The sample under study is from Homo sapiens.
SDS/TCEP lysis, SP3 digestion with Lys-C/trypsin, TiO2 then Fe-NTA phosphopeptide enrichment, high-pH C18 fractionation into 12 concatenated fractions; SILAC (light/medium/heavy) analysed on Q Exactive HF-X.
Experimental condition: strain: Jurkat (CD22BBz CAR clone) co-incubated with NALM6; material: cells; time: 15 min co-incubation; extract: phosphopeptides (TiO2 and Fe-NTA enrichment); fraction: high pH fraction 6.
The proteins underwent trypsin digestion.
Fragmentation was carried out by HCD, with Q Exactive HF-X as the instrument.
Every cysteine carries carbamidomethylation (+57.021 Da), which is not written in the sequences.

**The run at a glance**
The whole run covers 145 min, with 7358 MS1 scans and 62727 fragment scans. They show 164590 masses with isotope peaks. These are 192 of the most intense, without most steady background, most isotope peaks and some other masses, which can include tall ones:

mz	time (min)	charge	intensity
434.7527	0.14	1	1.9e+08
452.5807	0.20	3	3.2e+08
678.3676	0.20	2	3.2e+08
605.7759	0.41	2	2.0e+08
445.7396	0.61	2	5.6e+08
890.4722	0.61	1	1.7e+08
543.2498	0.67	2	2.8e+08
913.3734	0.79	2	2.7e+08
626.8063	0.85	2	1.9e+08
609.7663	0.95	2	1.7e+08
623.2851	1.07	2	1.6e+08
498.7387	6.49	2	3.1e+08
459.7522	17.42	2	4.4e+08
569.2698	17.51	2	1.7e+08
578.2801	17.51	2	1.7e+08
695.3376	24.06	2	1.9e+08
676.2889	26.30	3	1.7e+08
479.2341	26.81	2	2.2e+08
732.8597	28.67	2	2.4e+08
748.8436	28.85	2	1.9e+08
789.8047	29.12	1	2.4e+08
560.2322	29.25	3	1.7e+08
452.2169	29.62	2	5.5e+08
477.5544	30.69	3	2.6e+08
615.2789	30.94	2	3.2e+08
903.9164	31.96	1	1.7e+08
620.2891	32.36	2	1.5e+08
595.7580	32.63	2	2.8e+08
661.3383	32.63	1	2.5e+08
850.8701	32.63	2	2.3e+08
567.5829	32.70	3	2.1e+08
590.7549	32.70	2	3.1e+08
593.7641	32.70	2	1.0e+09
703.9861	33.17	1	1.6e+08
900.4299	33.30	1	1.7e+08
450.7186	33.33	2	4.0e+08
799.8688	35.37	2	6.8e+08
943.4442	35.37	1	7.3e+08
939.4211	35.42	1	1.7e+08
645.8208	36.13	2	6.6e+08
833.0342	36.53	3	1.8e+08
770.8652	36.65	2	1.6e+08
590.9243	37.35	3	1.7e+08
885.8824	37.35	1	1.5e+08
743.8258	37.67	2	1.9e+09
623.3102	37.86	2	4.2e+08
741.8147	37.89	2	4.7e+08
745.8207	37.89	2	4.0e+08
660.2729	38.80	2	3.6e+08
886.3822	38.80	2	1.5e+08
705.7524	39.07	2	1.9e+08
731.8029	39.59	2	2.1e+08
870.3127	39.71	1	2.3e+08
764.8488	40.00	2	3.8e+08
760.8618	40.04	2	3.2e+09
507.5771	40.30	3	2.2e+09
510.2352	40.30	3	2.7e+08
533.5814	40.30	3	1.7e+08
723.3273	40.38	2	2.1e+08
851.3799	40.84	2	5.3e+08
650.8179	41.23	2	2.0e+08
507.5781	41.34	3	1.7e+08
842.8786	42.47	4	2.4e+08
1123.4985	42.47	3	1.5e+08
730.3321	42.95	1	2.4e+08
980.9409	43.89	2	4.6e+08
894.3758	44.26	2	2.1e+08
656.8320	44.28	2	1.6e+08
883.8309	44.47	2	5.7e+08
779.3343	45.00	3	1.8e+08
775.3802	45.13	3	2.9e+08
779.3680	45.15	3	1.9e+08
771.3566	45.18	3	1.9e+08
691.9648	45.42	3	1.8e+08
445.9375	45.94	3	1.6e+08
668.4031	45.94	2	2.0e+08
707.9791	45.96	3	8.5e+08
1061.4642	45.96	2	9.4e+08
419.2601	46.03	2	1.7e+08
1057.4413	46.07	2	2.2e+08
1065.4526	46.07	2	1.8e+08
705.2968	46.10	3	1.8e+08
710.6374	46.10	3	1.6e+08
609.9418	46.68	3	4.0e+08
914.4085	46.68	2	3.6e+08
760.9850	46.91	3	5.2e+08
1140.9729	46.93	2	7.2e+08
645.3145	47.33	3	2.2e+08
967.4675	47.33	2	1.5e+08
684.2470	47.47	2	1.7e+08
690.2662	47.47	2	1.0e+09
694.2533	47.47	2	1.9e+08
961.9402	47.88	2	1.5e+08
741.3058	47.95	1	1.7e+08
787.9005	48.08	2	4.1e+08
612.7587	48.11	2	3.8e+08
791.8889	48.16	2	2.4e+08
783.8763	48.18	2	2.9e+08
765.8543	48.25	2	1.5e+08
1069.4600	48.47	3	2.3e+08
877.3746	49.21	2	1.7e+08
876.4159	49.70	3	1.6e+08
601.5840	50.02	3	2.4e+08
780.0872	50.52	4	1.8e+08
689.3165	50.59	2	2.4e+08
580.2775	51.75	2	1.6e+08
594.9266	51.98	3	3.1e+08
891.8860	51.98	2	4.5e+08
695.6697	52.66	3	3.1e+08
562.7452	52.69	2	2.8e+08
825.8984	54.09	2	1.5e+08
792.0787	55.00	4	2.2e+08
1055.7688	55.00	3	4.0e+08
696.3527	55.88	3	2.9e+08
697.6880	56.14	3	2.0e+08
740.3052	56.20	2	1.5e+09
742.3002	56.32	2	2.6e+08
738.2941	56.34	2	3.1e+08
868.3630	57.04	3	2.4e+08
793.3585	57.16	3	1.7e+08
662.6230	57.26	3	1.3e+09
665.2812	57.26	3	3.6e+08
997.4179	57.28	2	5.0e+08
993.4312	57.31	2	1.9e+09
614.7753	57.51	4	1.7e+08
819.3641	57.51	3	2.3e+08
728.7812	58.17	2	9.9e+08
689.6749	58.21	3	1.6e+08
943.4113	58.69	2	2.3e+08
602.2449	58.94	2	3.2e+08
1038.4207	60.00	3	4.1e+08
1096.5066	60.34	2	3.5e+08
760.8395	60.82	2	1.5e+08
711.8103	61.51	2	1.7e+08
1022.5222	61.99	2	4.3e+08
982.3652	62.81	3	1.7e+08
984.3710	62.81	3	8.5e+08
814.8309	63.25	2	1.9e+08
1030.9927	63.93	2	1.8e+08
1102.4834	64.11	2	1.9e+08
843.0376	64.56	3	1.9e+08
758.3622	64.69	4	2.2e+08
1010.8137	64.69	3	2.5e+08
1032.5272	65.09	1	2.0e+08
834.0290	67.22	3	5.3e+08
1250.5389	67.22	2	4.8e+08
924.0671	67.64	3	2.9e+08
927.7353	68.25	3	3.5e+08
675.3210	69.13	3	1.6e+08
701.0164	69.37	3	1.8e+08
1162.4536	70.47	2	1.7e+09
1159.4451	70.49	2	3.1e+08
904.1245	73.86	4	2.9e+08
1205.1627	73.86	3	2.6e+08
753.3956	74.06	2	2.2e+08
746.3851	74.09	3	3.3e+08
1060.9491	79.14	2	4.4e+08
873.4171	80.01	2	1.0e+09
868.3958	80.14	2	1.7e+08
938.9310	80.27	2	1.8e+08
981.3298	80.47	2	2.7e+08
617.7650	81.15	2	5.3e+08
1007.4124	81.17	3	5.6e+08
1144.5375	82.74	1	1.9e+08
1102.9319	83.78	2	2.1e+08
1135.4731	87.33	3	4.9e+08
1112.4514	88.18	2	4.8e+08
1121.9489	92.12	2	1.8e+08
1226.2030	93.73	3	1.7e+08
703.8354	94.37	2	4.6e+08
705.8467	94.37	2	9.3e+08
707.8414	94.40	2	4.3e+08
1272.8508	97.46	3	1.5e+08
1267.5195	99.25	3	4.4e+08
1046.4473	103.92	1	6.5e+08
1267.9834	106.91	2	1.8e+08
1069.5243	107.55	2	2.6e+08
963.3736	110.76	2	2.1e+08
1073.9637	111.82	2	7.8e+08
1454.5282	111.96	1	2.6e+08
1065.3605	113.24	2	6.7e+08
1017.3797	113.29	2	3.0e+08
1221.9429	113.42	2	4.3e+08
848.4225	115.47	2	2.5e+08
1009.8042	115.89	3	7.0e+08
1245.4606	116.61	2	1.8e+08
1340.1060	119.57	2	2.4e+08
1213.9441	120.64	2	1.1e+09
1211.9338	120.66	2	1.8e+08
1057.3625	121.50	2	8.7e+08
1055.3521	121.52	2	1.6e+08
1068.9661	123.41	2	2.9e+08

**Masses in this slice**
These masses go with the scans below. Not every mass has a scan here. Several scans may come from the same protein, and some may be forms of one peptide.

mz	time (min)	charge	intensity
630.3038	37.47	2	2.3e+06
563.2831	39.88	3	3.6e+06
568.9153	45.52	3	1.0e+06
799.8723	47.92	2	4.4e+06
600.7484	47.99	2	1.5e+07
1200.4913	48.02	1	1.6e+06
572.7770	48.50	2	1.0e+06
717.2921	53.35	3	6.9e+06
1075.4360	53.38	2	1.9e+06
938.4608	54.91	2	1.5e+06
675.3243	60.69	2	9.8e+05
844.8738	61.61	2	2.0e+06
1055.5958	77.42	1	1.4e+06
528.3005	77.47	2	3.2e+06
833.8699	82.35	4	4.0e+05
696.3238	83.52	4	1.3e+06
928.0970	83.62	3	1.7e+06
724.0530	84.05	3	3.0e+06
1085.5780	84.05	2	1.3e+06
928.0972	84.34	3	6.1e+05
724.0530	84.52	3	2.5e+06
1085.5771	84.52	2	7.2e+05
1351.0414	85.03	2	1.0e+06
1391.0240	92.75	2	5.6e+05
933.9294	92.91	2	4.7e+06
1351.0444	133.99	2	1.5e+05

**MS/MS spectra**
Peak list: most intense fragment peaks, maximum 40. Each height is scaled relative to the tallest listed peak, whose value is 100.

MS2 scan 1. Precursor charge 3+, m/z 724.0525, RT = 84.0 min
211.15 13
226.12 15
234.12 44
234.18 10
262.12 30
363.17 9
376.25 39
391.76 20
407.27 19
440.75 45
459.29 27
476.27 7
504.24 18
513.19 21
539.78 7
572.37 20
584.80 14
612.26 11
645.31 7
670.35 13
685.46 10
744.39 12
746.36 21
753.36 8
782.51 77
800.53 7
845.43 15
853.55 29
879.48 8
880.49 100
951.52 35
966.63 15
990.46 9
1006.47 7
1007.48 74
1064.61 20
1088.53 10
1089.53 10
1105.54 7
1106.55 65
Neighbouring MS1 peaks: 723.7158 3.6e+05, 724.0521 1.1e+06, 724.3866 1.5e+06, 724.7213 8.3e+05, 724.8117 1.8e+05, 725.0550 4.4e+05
Matched peaks: 376.25 y3, 670.35 y5, 880.49 y7, 440.75 y7 2+, 951.52 y8, 476.27 y8 2+, 1064.61 y9, 262.12 b2, 363.17 b3, 1007.48 b9, 504.24 b9 2+, 1106.55 b10, 459.29 y4-H3PO4, 572.37 y5-H3PO4, 685.46 y6-H3PO4, 782.51 y7-H3PO4, 391.76 y7-H3PO4 2+, 853.55 y8-H3PO4, 966.63 y9-H3PO4, 990.46 b9-NH3, 1088.53 b10-H2O, 1089.53 b10-NH3, 234.12 a2, 211.15 internal PL, 226.12 internal PQ, 234.18 internal TK[+4.0251], 513.19 internal PQDGD, 612.26 internal PQDGDV
Peptide call: NFTK[+4.0251]PQDGDVIAPLIT[+79.9663]PQK[+4.0251] (0.99)
Protein: Deoxynucleoside triphosphate triphosphohydrolase SAMHD1 (SAMHD1, Q9Y3Z3)

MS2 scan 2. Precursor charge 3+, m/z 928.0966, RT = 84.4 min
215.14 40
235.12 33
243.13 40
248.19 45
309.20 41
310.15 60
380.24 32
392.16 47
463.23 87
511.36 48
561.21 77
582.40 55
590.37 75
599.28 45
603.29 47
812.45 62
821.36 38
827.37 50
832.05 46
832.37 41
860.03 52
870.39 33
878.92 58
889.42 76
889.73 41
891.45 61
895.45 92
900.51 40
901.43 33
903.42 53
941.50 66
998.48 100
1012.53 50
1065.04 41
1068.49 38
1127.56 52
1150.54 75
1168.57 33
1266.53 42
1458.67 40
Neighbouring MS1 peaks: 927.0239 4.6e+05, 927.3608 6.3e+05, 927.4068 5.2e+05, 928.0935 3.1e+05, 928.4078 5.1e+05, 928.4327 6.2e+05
Matched peaks: 511.36 y4, 582.40 y5, 812.45 y7, 941.50 y8, 1012.53 y9, 1127.56 y10, 1458.67 y13, 891.45 y16 2+, 1065.04 y19 2+, 243.13 b2, 903.42 b8-H3PO4, 215.14 a2, 895.45 precursor-H3PO4 3+
Peptide call: IEDS[+79.9663]EPHIPLIDDTDAEDDAPTK[+4.0251]R[+6.0201] (0.90)
Protein: Plasma membrane calcium-transporting ATPase 1 (ATP2B1, P20020)

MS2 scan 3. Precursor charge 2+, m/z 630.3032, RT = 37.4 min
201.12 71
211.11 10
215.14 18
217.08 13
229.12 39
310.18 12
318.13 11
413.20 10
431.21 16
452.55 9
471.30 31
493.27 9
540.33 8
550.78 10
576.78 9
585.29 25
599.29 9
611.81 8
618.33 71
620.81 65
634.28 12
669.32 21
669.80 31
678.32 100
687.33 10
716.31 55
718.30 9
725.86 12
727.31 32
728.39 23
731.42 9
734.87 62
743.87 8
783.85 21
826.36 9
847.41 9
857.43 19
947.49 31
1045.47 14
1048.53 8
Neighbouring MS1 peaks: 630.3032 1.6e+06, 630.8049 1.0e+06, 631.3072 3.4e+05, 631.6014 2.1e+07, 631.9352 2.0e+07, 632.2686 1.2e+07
Matched peaks: 310.18 y2, 716.31 y5, 1045.47 y8, 215.14 b2, 431.21 b4, 618.33 y5-H3PO4, 731.42 y6-H3PO4, 947.49 y8-H3PO4, 1048.53 y9-H3PO4, 413.20 b4-H2O, 318.13 internal TSE
Peptide call: ITSEIPQT[+79.9663]ER[+6.0201] (0.99)
Protein: SAP domain-containing ribonucleoprotein (SARNP, P82979)

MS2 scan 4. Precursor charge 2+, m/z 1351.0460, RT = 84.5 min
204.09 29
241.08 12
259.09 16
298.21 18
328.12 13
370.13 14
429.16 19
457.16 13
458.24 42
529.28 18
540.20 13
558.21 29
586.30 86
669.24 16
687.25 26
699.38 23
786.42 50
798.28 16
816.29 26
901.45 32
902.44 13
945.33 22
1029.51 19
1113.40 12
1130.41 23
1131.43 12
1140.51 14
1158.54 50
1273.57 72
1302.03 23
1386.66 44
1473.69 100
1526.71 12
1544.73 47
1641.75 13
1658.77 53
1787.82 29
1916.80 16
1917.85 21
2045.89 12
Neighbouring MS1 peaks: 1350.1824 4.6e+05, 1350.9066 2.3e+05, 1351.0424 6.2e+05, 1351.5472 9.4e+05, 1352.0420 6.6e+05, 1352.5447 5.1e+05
Matched peaks: 298.21 y2, 458.24 y3, 529.28 y4, 586.30 y5, 699.38 y6, 786.42 y7, 1029.51 y9, 1158.54 y10, 1273.57 y11, 1386.66 y12, 1473.69 y13, 1544.73 y14, 1658.77 y15, 1787.82 y16, 2045.89 y18, 1526.71 y14-H2O, 1641.75 y15-NH3, 429.16 b4-H3PO4, 558.21 b5-H3PO4, 687.25 b6-H3PO4, 816.29 b7-H3PO4, 945.33 b8-H3PO4, 1130.41 b10-H3PO4, 241.08 internal EE-H2O, 259.09 internal EE
Peptide call: TES[+79.9663]EEEEENASLDEQDSLGACFK[+4.0251] (0.80) or T[+79.9663]ESEEEEENASLDEQDSLGACFK[+4.0251] (0.10)
Too few site-determining ions to place the modification firmly.
Protein: Histone lysine demethylase PHF8 (PHF8, Q9UPP1)

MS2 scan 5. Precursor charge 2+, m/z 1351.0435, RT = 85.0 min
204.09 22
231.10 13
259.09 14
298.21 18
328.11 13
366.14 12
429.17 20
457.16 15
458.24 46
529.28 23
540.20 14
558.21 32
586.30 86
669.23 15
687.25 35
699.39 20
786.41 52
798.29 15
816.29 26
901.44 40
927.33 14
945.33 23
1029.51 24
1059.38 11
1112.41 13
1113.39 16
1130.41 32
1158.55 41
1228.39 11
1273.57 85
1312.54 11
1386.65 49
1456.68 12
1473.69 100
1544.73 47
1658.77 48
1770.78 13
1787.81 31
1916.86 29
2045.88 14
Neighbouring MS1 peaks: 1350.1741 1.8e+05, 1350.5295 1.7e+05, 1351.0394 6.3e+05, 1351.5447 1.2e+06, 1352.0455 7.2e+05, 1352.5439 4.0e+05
Matched peaks: 298.21 y2, 458.24 y3, 529.28 y4, 586.30 y5, 699.39 y6, 786.41 y7, 901.44 y8, 1029.51 y9, 1158.55 y10, 1273.57 y11, 1386.65 y12, 1473.69 y13, 1544.73 y14, 1658.77 y15, 1787.81 y16, 1916.86 y17, 2045.88 y18, 231.10 b2, 1228.39 b10, 1770.78 y16-NH3, 429.17 b4-H3PO4, 558.21 b5-H3PO4, 687.25 b6-H3PO4, 816.29 b7-H3PO4, 945.33 b8-H3PO4, 1059.38 b9-H3PO4, 1130.41 b10-H3PO4, 259.09 internal EE
Peptide call: TES[+79.9663]EEEEENASLDEQDSLGACFK[+4.0251] (0.98)
Protein: Histone lysine demethylase PHF8 (PHF8, Q9UPP1)

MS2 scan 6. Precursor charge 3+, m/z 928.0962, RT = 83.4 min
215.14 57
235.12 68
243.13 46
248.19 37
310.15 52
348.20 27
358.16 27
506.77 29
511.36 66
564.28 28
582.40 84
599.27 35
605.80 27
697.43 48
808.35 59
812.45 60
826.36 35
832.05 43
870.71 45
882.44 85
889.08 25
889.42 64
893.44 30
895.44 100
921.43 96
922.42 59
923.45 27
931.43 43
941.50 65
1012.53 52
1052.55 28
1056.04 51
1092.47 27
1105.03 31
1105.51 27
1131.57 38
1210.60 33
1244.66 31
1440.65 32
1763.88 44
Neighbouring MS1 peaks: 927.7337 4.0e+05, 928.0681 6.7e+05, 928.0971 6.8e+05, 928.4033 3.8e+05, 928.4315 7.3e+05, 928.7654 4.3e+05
The same precursor as scan 2. A modification may sit on another residue here, which would move the fragments between the two sites. Shared peaks include scan 2's b2, y4, y5, y7, y8 and y9.
Matched peaks: 511.36 y4, 582.40 y5, 697.43 y6, 812.45 y7, 941.50 y8, 1012.53 y9, 506.77 y9 2+, 564.28 y10 2+, 826.36 y14 2+, 931.43 y16 2+, 1105.03 y19 2+, 243.13 b2, 358.16 b3, 808.35 b7, 921.43 b8, 1131.57 b10, 1244.66 b11, 1210.60 y11-H3PO4, 605.80 y11-H3PO4 2+, 1440.65 y13-H3PO4, 1763.88 y16-H3PO4, 882.44 y16-H3PO4 2+, 1056.04 y19-H3PO4 2+, 215.14 a2, 893.44 a8, 895.44 precursor-H3PO4 3+, 922.42 precursor-NH3 3+, 235.12 internal PH, 348.20 internal PHI
Peptide call: IEDSEPHIPLIDDT[+79.9663]DAEDDAPTK[+4.0251]R[+6.0201] (0.99)
Protein: Plasma membrane calcium-transporting ATPase 1 (ATP2B1, P20020)

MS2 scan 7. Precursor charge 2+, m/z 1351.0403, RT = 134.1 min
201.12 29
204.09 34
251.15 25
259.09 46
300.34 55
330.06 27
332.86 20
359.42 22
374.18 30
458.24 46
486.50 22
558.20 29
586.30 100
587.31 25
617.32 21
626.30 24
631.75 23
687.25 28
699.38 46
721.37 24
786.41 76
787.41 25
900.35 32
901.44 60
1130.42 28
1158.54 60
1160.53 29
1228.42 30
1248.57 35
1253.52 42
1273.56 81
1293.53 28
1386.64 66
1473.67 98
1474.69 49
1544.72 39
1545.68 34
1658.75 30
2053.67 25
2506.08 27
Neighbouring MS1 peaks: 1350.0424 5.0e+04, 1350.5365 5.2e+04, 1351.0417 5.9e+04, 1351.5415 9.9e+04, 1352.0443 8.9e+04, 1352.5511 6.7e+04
Same precursor as scan 5, but 49 min later. The peaks in common include that scan's y7, y8, y10, y11, y12, y13, y14 and y15.
Matched peaks: 458.24 y3, 586.30 y5, 699.38 y6, 786.41 y7, 901.44 y8, 1158.54 y10, 1273.56 y11, 1386.64 y12, 1473.67 y13, 1544.72 y14, 1658.75 y15, 558.20 b5-H3PO4, 687.25 b6-H3PO4, 1130.42 b10-H3PO4, 201.12 internal SL, 259.09 internal EE
Peptide call: TES[+79.9663]EEEEENASLDEQDSLGACFK[+4.0251] (0.60) or T[+79.9663]ESEEEEENASLDEQDSLGACFK[+4.0251] (0.35)
Too few site-determining ions to place the modification firmly.
Protein: Histone lysine demethylase PHF8 (PHF8, Q9UPP1)

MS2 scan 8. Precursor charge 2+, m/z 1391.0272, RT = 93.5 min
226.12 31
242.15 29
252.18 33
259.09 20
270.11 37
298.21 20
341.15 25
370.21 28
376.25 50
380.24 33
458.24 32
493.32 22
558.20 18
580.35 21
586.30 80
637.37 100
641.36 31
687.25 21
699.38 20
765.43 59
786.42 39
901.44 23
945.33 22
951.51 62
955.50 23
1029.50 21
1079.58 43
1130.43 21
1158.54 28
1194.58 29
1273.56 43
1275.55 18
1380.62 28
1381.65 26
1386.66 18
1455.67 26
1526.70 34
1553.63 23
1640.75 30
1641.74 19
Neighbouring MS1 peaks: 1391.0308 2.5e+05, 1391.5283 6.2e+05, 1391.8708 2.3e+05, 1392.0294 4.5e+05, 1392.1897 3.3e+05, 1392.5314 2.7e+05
Relative to scan 5, the neutral mass is about 79.97 Da heavier. Shared peaks include scan 5's y5, y6, y7, y8, y9, y10, y11 and y12. Shifted by that mass: scan 5's y13 to 1553.63.
Matched peaks: 298.21 y2, 458.24 y3, 586.30 y5, 699.38 y6, 786.42 y7, 901.44 y8, 1029.50 y9, 1158.54 y10, 1273.56 y11, 1386.66 y12, 1553.63 y13, 1455.67 y13-H3PO4, 1526.70 y14-H3PO4, 1640.75 y15-H3PO4, 558.20 b5-H3PO4, 687.25 b6-H3PO4, 945.33 b8-H3PO4, 1130.43 b10-H3PO4, 242.15 internal LGA, 259.09 internal EE
Peptide call: TES[+79.9663]EEEEENAS[+79.9663]LDEQDSLGACFK[+4.0251] (0.50) or T[+79.9663]ESEEEEENAS[+79.9663]LDEQDSLGACFK[+4.0251] (0.50)
Too few site-determining ions to place the modification firmly.
Protein: Histone lysine demethylase PHF8 (PHF8, Q9UPP1)

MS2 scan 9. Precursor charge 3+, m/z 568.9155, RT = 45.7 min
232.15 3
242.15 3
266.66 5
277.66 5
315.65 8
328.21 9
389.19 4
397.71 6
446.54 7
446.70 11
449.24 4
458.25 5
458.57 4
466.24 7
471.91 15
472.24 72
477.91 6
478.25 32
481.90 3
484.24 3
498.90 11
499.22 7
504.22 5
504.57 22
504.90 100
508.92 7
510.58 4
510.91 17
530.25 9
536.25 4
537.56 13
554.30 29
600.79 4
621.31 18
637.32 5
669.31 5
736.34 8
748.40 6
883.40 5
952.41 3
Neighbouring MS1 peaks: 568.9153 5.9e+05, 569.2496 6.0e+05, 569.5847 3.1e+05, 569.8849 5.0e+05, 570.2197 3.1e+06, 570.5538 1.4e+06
Matched peaks: 328.21 y2, 554.30 y4, 277.66 y4 2+, 600.79 y9 2+, 669.31 y10 2+, 446.54 y10 3+, 484.24 y11 3+, 637.32 y10-CH4SO 2+, 536.25 precursor-H3PO4 3+
Peptide call: S[+79.9663]SIHNFM[+15.9949]THPEFR[+6.0201] (0.30) or SS[+79.9663]IHNFM[+15.9949]THPEFR[+6.0201] (0.25)
Too few site-determining ions to place the modification firmly.
Protein: Plasma membrane calcium-transporting ATPase 1 (ATP2B1, P20020), if the peptide is right

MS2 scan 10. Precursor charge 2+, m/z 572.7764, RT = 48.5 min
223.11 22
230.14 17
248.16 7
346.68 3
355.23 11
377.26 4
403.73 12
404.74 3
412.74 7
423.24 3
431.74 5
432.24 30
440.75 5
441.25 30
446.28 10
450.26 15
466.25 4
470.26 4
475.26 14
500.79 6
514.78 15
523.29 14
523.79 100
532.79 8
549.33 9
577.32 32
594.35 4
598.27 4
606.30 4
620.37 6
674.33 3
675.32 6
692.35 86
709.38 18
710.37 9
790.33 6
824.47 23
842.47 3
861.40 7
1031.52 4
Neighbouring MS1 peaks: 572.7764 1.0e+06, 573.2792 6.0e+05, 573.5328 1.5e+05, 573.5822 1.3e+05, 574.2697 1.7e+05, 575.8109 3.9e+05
Matched peaks: 223.11 y2, 355.23 y3, 470.26 y4, 377.26 b3, 790.33 b6, 446.28 b4-H3PO4, 577.32 b5-H3PO4, 692.35 b6-H3PO4, 346.68 b6-H3PO4 2+, 824.47 b7-H3PO4, 412.74 b7-H3PO4 2+, 441.25 b8-H3PO4 2+, 523.79 precursor-H3PO4 2+, 248.16 internal DK[+4.0251]
Peptide call: R[+6.0201]TLS[+79.9663]MDK[+4.0251]GF (0.98)
Protein: ATP-dependent 6-phosphofructokinase, liver type (PFKL, P17858)

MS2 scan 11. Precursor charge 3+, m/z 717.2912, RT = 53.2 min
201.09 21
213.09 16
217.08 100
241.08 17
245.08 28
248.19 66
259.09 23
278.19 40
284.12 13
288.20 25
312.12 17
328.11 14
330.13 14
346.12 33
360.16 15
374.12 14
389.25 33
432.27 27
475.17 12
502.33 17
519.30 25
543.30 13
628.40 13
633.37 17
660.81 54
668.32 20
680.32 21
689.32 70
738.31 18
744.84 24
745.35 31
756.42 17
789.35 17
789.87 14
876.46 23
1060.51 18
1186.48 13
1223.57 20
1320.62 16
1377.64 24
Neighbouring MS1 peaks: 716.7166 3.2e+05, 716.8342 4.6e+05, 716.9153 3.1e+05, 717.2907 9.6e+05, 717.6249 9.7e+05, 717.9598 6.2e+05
Matched peaks: 288.20 y2, 389.25 y3, 502.33 y4, 633.37 y5, 876.46 y7, 738.31 y12 2+, 217.08 b2, 346.12 b3, 475.17 b4, 1060.51 y9-H3PO4, 1223.57 y10-H3PO4, 1320.62 y11-H3PO4, 660.81 y11-H3PO4 2+, 1377.64 y12-H3PO4, 689.32 y12-H3PO4 2+, 789.35 y14-H3PO4 2+, 328.11 b3-H2O, 201.09 internal EA, 241.08 internal EE-H2O, 245.08 internal DE, 259.09 internal EE, 284.12 internal EGP, 312.12 internal EEA-H2O, 330.13 internal EEA, 374.12 internal DEE
Peptide call: TDEEAEGPYS[+79.9663]DNEMLTHK[+4.0251] (0.99)
Protein: Receptor expression-enhancing protein 3 (REEP3, Q6NUK4)

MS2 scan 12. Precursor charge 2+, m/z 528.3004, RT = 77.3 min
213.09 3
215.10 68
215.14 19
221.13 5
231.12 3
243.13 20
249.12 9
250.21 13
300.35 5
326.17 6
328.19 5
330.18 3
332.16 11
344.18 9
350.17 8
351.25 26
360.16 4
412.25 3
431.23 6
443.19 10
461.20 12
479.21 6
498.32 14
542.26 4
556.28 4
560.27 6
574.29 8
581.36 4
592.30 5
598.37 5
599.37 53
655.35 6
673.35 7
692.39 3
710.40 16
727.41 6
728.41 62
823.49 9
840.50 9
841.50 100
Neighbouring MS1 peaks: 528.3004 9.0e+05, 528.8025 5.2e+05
Matched peaks: 250.21 y2, 351.25 y3, 498.32 y4, 599.37 y5, 728.41 y6, 841.50 y7, 215.10 b2, 328.19 b3, 581.36 y5-H2O, 710.40 y6-H2O, 823.49 y7-H2O, 412.25 y7-H2O 2+, 215.14 internal LE-CO, 221.13 internal TF-CO, 243.13 internal LE, 249.12 internal TF, 326.17 internal LET-H2O, 332.16 internal TFT-H2O, 344.18 internal LET, 350.17 internal TFT, 479.21 internal ETFT
Peptide call: DVLETFTVK[+4.0251] (0.99)
Protein: CD9 antigen (CD9, P21926)

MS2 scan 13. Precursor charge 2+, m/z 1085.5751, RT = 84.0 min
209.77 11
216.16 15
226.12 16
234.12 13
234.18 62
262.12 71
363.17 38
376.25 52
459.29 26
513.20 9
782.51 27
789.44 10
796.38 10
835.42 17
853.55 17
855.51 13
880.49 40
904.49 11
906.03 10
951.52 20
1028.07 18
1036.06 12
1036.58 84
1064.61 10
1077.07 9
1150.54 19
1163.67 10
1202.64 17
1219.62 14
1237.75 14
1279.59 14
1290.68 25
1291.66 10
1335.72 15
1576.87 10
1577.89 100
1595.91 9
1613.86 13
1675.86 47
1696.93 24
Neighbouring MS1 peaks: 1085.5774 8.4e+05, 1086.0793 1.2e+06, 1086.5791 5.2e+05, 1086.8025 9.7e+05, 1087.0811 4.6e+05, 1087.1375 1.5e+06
Same neutral mass as scan 1, in a different charge state and at about the same time. Recurring here: that scan's b2, b3, y3, y7, y8 and y9.
Matched peaks: 376.25 y3, 880.49 y7, 951.52 y8, 1064.61 y9, 1163.67 y10, 1335.72 y12, 1675.86 y15, 904.49 y16 2+, 262.12 b2, 363.17 b3, 835.42 b7, 1219.62 b11, 1290.68 b12, 1613.86 b15, 459.29 y4-H3PO4, 782.51 y7-H3PO4, 853.55 y8-H3PO4, 1237.75 y12-H3PO4, 1577.89 y15-H3PO4, 789.44 y15-H3PO4 2+, 855.51 y16-H3PO4 2+, 906.03 y17-H3PO4 2+, 1696.93 b16-H3PO4, 234.12 a2, 1036.58 precursor-H3PO4 2+, 1077.07 precursor-NH3 2+, 216.16 internal TK[+4.0251]-H2O, 226.12 internal PQ, 234.18 internal TK[+4.0251], 513.20 internal PQDGD
Peptide call: NFTK[+4.0251]PQDGDVIAPLIT[+79.9663]PQK[+4.0251] (0.99)
Protein: Deoxynucleoside triphosphate triphosphohydrolase SAMHD1 (SAMHD1, Q9Y3Z3)

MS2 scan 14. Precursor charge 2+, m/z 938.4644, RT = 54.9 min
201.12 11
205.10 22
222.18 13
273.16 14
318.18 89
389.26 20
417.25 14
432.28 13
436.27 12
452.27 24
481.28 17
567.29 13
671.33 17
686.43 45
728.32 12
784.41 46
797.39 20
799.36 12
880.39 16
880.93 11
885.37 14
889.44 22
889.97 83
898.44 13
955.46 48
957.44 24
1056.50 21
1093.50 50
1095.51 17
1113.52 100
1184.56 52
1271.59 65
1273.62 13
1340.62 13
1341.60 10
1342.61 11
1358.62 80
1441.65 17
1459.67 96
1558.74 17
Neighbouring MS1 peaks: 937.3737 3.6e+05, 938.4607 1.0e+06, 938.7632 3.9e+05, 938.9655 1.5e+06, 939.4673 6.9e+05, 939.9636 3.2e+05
Matched peaks: 222.18 y2, 452.27 y4, 567.29 y5, 797.39 y7, 898.44 y8, 955.46 y9, 1056.50 y10, 1113.52 y11, 1184.56 y12, 1271.59 y13, 1358.62 y14, 1459.67 y15, 1558.74 y16, 205.10 b2, 318.18 b3, 417.25 b4, 1095.51 y11-H2O, 1340.62 y14-H2O, 1341.60 y14-NH3, 1441.65 y15-H2O, 389.26 a4, 201.12 internal VT, 1342.61 y14-NH3 isotope
Peptide call: FGIVTSSAGTGTTEDTEAK[+4.0251] (0.99)
Protein: SAP domain-containing ribonucleoprotein (SARNP, P82979)

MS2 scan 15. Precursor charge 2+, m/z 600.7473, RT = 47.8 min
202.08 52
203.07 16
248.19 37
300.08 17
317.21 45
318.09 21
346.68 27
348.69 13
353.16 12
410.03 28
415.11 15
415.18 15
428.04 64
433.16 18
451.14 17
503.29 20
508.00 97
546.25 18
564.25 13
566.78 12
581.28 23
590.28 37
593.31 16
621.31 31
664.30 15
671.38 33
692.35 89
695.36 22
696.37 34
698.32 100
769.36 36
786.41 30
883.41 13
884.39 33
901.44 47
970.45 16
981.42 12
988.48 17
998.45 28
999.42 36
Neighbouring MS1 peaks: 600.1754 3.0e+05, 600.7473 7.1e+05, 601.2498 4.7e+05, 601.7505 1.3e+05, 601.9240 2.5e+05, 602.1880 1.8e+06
Matched peaks: 248.19 y2, 698.32 y5, 769.36 y6, 884.39 y7, 999.42 y8, 202.08 b2, 317.21 y3-H3PO4, 503.29 y4-H3PO4, 671.38 y6-H3PO4, 786.41 y7-H3PO4, 901.44 y8-H3PO4, 988.48 y9-H3PO4, 300.08 b3-NH3, 415.11 b4-NH3, 203.07 internal SD, 318.09 internal SDD, 451.14 internal PWS[+79.9663]
Peptide call: NSDDAPWS[+79.9663]PK[+4.0251] (0.99)
Protein: Histone lysine demethylase PHF8 (PHF8, Q9UPP1)

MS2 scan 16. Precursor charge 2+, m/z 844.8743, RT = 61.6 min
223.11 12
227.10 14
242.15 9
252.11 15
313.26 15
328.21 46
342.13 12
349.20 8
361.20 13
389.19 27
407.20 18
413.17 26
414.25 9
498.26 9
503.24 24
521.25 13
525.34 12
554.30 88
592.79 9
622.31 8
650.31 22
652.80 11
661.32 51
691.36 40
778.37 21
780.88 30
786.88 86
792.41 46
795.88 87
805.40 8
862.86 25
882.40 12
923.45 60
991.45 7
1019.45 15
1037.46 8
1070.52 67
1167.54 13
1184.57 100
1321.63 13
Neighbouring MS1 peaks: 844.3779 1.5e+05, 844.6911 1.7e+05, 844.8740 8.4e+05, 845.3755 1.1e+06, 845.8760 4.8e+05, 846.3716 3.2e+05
Matched peaks: 328.21 y2, 554.30 y4, 691.36 y5, 792.41 y6, 923.45 y7, 1070.52 y8, 1184.57 y9, 592.79 y9 2+, 1321.63 y10, 661.32 y10 2+, 1167.54 y9-NH3, 652.80 y10-NH3 2+, 407.20 b4-H3PO4, 521.25 b5-H3PO4, 1037.46 b9-H3PO4, 795.88 precursor-H3PO4 2+, 227.10 internal PE, 252.11 internal HN
Peptide call: SS[+79.9663]IHNFMTHPEFR[+6.0201] (0.55) or S[+79.9663]SIHNFMTHPEFR[+6.0201] (0.40)
Too few site-determining ions to place the modification firmly.
Protein: Plasma membrane calcium-transporting ATPase 1 (ATP2B1, P20020)

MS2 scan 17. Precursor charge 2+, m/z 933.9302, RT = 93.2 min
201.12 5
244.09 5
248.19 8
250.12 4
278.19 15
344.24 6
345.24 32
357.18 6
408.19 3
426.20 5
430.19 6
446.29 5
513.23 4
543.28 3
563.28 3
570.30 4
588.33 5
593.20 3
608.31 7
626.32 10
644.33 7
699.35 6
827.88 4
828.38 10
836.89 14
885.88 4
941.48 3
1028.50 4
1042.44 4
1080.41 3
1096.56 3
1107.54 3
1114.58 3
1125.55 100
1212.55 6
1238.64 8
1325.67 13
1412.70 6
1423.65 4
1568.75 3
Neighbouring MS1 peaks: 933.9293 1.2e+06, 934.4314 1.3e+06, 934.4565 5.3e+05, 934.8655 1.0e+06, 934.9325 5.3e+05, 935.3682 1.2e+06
Matched peaks: 278.19 y2, 570.30 y4, 699.35 y5, 828.38 y6, 941.48 y7, 1028.50 y8, 1125.55 y9, 563.28 y9 2+, 1238.64 y10, 1325.67 y11, 1412.70 y12, 201.12 b2, 1107.54 y9-H2O, 1568.75 y14-H3PO4, 357.18 b4-H3PO4, 644.33 b7-H3PO4
Peptide call: TVS[+79.9663]SSSLPSLEEYEPR[+6.0201] (0.60) or TVSS[+79.9663]SSLPSLEEYEPR[+6.0201] (0.35)
Too few site-determining ions to place the modification firmly.
Protein: Probable helicase with zinc finger domain (HELZ, P42694)

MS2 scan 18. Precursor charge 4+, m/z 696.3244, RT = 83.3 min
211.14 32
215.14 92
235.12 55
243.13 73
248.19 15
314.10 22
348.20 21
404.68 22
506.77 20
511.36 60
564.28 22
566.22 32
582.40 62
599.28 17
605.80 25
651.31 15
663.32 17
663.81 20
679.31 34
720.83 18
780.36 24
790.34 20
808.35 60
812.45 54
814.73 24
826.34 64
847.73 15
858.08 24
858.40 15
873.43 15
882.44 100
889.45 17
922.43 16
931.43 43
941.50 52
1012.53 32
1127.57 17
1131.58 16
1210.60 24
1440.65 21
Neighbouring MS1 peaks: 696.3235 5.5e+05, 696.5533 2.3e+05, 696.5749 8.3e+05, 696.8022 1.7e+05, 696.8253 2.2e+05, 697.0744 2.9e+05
Same neutral mass as scan 2, at another charge. A modification may sit on another residue here, which would move the fragments between the two sites. Shared peaks include scan 2's b2, y4, y5, y7, y8, y9 and y10.
Matched peaks: 511.36 y4, 582.40 y5, 812.45 y7, 941.50 y8, 1012.53 y9, 506.77 y9 2+, 1127.57 y10, 564.28 y10 2+, 931.43 y16 2+, 243.13 b2, 808.35 b7, 404.68 b7 2+, 1131.58 b10, 1210.60 y11-H3PO4, 605.80 y11-H3PO4 2+, 663.32 y12-H3PO4 2+, 1440.65 y13-H3PO4, 720.83 y13-H3PO4 2+, 882.44 y16-H3PO4 2+, 922.43 y16-H2O 2+, 790.34 b7-H2O, 215.14 a2, 780.36 a7, 211.14 internal IP, 235.12 internal PH, 348.20 internal PHI, 663.81 y12-H3PO4 2+ isotope
Peptide call: IEDSEPHIPLIDDT[+79.9663]DAEDDAPTK[+4.0251]R[+6.0201] (0.99)
Protein: Plasma membrane calcium-transporting ATPase 1 (ATP2B1, P20020)

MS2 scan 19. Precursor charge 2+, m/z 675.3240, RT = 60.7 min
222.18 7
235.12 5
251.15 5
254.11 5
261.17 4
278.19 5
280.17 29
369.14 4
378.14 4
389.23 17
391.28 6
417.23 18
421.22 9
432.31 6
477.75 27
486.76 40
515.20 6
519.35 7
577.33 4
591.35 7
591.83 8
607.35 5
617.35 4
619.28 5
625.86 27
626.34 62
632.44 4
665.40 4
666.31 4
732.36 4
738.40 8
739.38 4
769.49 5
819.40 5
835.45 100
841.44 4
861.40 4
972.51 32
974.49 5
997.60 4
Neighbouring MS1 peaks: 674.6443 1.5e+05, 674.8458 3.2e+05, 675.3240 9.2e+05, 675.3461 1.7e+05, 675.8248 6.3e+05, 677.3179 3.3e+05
Matched peaks: 278.19 y2, 391.28 y3, 607.35 y5, 738.40 y6, 835.45 y7, 972.51 y8, 486.76 y8 2+, 591.83 y10 2+, 378.14 b3, 515.20 b4, 261.17 y2-NH3, 477.75 y8-H2O 2+, 280.17 b3-H3PO4, 417.23 b4-H3PO4, 732.36 b7-H3PO4, 861.40 b8-H3PO4, 974.49 b9-H3PO4, 626.34 precursor-H3PO4 2+, 235.12 internal HP, 251.15 internal LH
Peptide call: S[+79.9663]PLHPMSEIPR[+6.0201] (0.99)
Protein: E3 ubiquitin-protein ligase RLIM (RLIM, Q9NVW2)

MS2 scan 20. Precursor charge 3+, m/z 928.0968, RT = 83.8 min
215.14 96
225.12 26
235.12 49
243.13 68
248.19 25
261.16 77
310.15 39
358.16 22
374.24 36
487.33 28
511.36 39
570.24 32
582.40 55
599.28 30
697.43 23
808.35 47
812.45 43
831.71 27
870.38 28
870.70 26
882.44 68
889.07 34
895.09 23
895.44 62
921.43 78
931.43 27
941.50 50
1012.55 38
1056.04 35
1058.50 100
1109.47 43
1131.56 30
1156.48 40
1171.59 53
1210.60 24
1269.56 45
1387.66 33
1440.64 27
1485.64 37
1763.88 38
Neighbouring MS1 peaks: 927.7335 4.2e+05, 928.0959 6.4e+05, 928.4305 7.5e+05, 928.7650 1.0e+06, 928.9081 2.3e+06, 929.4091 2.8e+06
The same neutral mass as scan 18, at another charge and at about the same time. The peaks in common include scan 18's b7, b10, y4, y5, y7, y8, y9 and y16 2+.
Matched peaks: 511.36 y4, 582.40 y5, 697.43 y6, 812.45 y7, 941.50 y8, 1012.55 y9, 931.43 y16 2+, 243.13 b2, 358.16 b3, 808.35 b7, 921.43 b8, 1131.56 b10, 1210.60 y11-H3PO4, 1440.64 y13-H3PO4, 1763.88 y16-H3PO4, 882.44 y16-H3PO4 2+, 1056.04 y19-H3PO4 2+, 225.12 b2-H2O, 215.14 a2, 895.44 precursor-H3PO4 3+, 235.12 internal PH
Peptide call: IEDSEPHIPLIDDT[+79.9663]DAEDDAPTK[+4.0251]R[+6.0201] (0.99)
Protein: Plasma membrane calcium-transporting ATPase 1 (ATP2B1, P20020)

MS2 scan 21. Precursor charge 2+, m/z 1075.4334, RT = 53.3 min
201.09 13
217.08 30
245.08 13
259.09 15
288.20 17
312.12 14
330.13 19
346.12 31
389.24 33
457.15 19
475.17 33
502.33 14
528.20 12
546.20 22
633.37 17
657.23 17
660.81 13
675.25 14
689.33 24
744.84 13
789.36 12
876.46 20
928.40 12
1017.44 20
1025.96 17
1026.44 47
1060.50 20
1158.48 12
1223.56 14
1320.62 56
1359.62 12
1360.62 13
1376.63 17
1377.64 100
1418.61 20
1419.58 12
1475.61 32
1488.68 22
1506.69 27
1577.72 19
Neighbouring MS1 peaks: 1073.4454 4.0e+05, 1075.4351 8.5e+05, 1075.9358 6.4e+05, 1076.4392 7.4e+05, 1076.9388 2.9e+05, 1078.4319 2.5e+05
Same neutral mass as scan 11, at another charge and at about the same time. The peaks in common include that scan's b2, b3, b4, y2, y3, y4, y5 and y7.
Matched peaks: 288.20 y2, 389.24 y3, 502.33 y4, 633.37 y5, 876.46 y7, 1158.48 y9, 1418.61 y11, 1475.61 y12, 217.08 b2, 346.12 b3, 475.17 b4, 546.20 b5, 675.25 b6, 1060.50 y9-H3PO4, 1223.56 y10-H3PO4, 1320.62 y11-H3PO4, 660.81 y11-H3PO4 2+, 1377.64 y12-H3PO4, 689.33 y12-H3PO4 2+, 1506.69 y13-H3PO4, 1577.72 y14-H3PO4, 789.36 y14-H3PO4 2+, 457.15 b4-H2O, 528.20 b5-H2O, 657.23 b6-H2O, 1026.44 precursor-H3PO4 2+, 201.09 internal EA, 245.08 internal DE, 259.09 internal EE, 312.12 internal EEA-H2O, 330.13 internal EEA
Peptide call: TDEEAEGPYS[+79.9663]DNEMLTHK[+4.0251] (0.99)
Protein: Receptor expression-enhancing protein 3 (REEP3, Q6NUK4)

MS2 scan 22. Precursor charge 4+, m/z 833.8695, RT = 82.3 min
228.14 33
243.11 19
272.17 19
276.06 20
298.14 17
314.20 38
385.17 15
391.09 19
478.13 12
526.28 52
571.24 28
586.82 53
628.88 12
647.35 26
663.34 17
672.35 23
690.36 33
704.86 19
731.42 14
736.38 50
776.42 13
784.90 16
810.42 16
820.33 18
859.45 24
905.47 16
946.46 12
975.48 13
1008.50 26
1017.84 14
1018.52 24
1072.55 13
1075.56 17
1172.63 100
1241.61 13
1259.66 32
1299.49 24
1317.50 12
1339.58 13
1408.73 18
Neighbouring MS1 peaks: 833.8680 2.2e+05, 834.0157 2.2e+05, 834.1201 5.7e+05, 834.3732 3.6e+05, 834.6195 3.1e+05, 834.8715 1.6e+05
Matched peaks: 314.20 y2, 526.28 y4, 663.34 y5, 776.42 y6, 905.47 y7, 1075.56 y9, 1172.63 y10, 586.82 y10 2+, 1259.66 y11, 1008.50 y18 2+, 276.06 b2, 391.09 b3, 478.13 b4, 1317.50 b11, 820.33 b7-H3PO4, 1299.49 b11-H2O, 385.17 internal PSAE, 571.24 internal PSAEAD, 647.35 internal PGLELH
Peptide call: CDDSPR[+6.0201]T[+79.9663]PSNTPSAEADWSPGLELHPDYK[+4.0251] (0.60) or CDDS[+79.9663]PR[+6.0201]TPSNTPSAEADWSPGLELHPDYK[+4.0251] (0.15) or CDDSPR[+6.0201]TPS[+79.9663]NTPSAEADWSPGLELHPDYK[+4.0251] (0.10) or CDDSPR[+6.0201]TPSNT[+79.9663]PSAEADWSPGLELHPDYK[+4.0251] (0.05)
Too few site-determining ions to place the modification firmly.
Protein: Deoxynucleoside triphosphate triphosphohydrolase SAMHD1 (SAMHD1, Q9Y3Z3)

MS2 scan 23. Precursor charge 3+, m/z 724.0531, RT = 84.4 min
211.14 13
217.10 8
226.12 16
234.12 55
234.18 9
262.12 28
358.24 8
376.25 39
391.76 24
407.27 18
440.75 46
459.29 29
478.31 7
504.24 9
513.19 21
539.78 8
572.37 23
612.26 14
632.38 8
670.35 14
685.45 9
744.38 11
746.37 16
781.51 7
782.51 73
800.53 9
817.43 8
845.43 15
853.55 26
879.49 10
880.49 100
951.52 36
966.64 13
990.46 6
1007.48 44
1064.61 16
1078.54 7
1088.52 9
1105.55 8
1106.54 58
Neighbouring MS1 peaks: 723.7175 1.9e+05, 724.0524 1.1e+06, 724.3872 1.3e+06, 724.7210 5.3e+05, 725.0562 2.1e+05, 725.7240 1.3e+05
Same precursor as scan 1 and at about the same time. Shared peaks include that scan's b9 2+, b10, y3, y5, y7, y7 2+, y8 and y9.
Matched peaks: 376.25 y3, 670.35 y5, 880.49 y7, 440.75 y7 2+, 951.52 y8, 1064.61 y9, 262.12 b2, 1007.48 b9, 504.24 b9 2+, 1106.54 b10, 358.24 y3-H2O, 459.29 y4-H3PO4, 572.37 y5-H3PO4, 685.45 y6-H3PO4, 782.51 y7-H3PO4, 391.76 y7-H3PO4 2+, 853.55 y8-H3PO4, 966.64 y9-H3PO4, 990.46 b9-NH3, 1088.52 b10-H2O, 234.12 a2, 1078.54 a10, 211.14 internal PL, 226.12 internal PQ, 234.18 internal TK[+4.0251], 513.19 internal PQDGD, 612.26 internal PQDGDV
Peptide call: NFTK[+4.0251]PQDGDVIAPLIT[+79.9663]PQK[+4.0251] (0.99)
Protein: Deoxynucleoside triphosphate triphosphohydrolase SAMHD1 (SAMHD1, Q9Y3Z3)

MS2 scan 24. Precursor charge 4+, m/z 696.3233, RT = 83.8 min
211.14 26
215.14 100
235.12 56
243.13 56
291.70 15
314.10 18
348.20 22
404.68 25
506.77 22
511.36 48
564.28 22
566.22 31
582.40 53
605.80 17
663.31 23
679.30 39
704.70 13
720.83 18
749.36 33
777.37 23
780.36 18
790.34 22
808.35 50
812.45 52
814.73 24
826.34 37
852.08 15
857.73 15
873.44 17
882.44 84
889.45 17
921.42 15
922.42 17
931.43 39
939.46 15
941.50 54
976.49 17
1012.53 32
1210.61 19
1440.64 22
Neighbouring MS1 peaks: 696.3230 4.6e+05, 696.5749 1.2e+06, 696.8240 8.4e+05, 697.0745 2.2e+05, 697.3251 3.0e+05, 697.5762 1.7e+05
The same neutral mass as scan 6, in a different charge state and at about the same time. Recurring here: scan 6's y4, y5, y7, y8, y9, y9 2+, y10 2+ and y16 2+.
Matched peaks: 511.36 y4, 582.40 y5, 291.70 y5 2+, 812.45 y7, 941.50 y8, 1012.53 y9, 506.77 y9 2+, 564.28 y10 2+, 931.43 y16 2+, 243.13 b2, 808.35 b7, 404.68 b7 2+, 921.42 b8, 1210.61 y11-H3PO4, 605.80 y11-H3PO4 2+, 663.31 y12-H3PO4 2+, 1440.64 y13-H3PO4, 720.83 y13-H3PO4 2+, 777.37 y14-H3PO4 2+, 882.44 y16-H3PO4 2+, 922.42 y16-H2O 2+, 790.34 b7-H2O, 215.14 a2, 780.36 a7, 211.14 internal IP, 235.12 internal PH, 348.20 internal PHI
Peptide call: IEDSEPHIPLIDDT[+79.9663]DAEDDAPTK[+4.0251]R[+6.0201] (0.99)
Protein: Plasma membrane calcium-transporting ATPase 1 (ATP2B1, P20020)

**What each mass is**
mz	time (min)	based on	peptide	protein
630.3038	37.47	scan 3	ITSEIPQT[+79.9663]ER[+6.0201]	SARNP
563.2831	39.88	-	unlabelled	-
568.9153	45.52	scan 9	S[+79.9663]SIHNFM[+15.9949]THPEFR[+6.0201] (only a guess)	ATP2B1, if the peptide is right
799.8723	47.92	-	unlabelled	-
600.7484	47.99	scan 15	NSDDAPWS[+79.9663]PK[+4.0251]	PHF8
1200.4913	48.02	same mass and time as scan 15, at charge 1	NSDDAPWS[+79.9663]PK[+4.0251]	PHF8
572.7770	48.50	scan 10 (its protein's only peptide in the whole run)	R[+6.0201]TLS[+79.9663]MDK[+4.0251]GF	PFKL (rests on one peptide)
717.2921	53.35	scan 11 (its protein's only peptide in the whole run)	TDEEAEGPYS[+79.9663]DNEMLTHK[+4.0251]	REEP3 (rests on one peptide)
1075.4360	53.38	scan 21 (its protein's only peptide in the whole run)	TDEEAEGPYS[+79.9663]DNEMLTHK[+4.0251]	REEP3 (rests on one peptide)
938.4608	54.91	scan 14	FGIVTSSAGTGTTEDTEAK[+4.0251]	SARNP
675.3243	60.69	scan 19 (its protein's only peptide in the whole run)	S[+79.9663]PLHPMSEIPR[+6.0201]	RLIM (rests on one peptide)
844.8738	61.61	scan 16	SS[+79.9663]IHNFMTHPEFR[+6.0201] (site uncertain)	ATP2B1
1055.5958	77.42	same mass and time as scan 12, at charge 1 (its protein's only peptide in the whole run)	DVLETFTVK[+4.0251]	CD9 (rests on one peptide)
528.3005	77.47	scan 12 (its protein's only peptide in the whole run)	DVLETFTVK[+4.0251]	CD9 (rests on one peptide)
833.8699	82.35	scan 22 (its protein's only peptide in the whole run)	CDDSPR[+6.0201]T[+79.9663]PSNTPSAEADWSPGLELHPDYK[+4.0251] (site uncertain)	SAMHD1 (rests on one peptide)
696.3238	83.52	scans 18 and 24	IEDSEPHIPLIDDT[+79.9663]DAEDDAPTK[+4.0251]R[+6.0201]	ATP2B1
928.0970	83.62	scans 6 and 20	IEDSEPHIPLIDDT[+79.9663]DAEDDAPTK[+4.0251]R[+6.0201]	ATP2B1
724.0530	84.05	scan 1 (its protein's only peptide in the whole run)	NFTK[+4.0251]PQDGDVIAPLIT[+79.9663]PQK[+4.0251]	SAMHD1 (rests on one peptide)
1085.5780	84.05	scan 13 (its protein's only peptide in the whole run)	NFTK[+4.0251]PQDGDVIAPLIT[+79.9663]PQK[+4.0251]	SAMHD1 (rests on one peptide)
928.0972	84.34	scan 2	IEDS[+79.9663]EPHIPLIDDTDAEDDAPTK[+4.0251]R[+6.0201]	ATP2B1
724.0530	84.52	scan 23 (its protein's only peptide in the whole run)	NFTK[+4.0251]PQDGDVIAPLIT[+79.9663]PQK[+4.0251]	SAMHD1 (rests on one peptide)
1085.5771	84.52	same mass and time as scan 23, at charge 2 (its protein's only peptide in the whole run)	NFTK[+4.0251]PQDGDVIAPLIT[+79.9663]PQK[+4.0251]	SAMHD1 (rests on one peptide)
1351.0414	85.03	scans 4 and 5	TES[+79.9663]EEEEENASLDEQDSLGACFK[+4.0251]	PHF8
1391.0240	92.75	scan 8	TES[+79.9663]EEEEENAS[+79.9663]LDEQDSLGACFK[+4.0251] (site uncertain)	PHF8
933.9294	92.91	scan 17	TVS[+79.9663]SSSLPSLEEYEPR[+6.0201] (site uncertain)	HELZ
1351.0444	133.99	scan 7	TES[+79.9663]EEEEENASLDEQDSLGACFK[+4.0251] (site uncertain)	PHF8

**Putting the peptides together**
- Scans 1, 13, 22 and 23: 2 peptides of Deoxynucleoside triphosphate triphosphohydrolase SAMHD1 (SAMHD1, Q9Y3Z3). These scans cover residues 15-43 and 577-595 of its 626 residues.
- Scans 2, 6, 16, 18, 20 and 24: 2 peptides of Plasma membrane calcium-transporting ATPase 1 (ATP2B1, P20020). These scans cover residues 1139-1175 of its 1220 residues. Scan 9 may belong here too.
- Scans 3 and 14: 2 peptides of SAP domain-containing ribonucleoprotein (SARNP, P82979). These scans cover residues 93-102 and 181-199 of its 210 residues.
- Scans 4, 5, 7, 8 and 15: 2 peptides of Histone lysine demethylase PHF8 (PHF8, Q9UPP1). These scans cover residues 824-846 and 873-882 of its 1060 residues.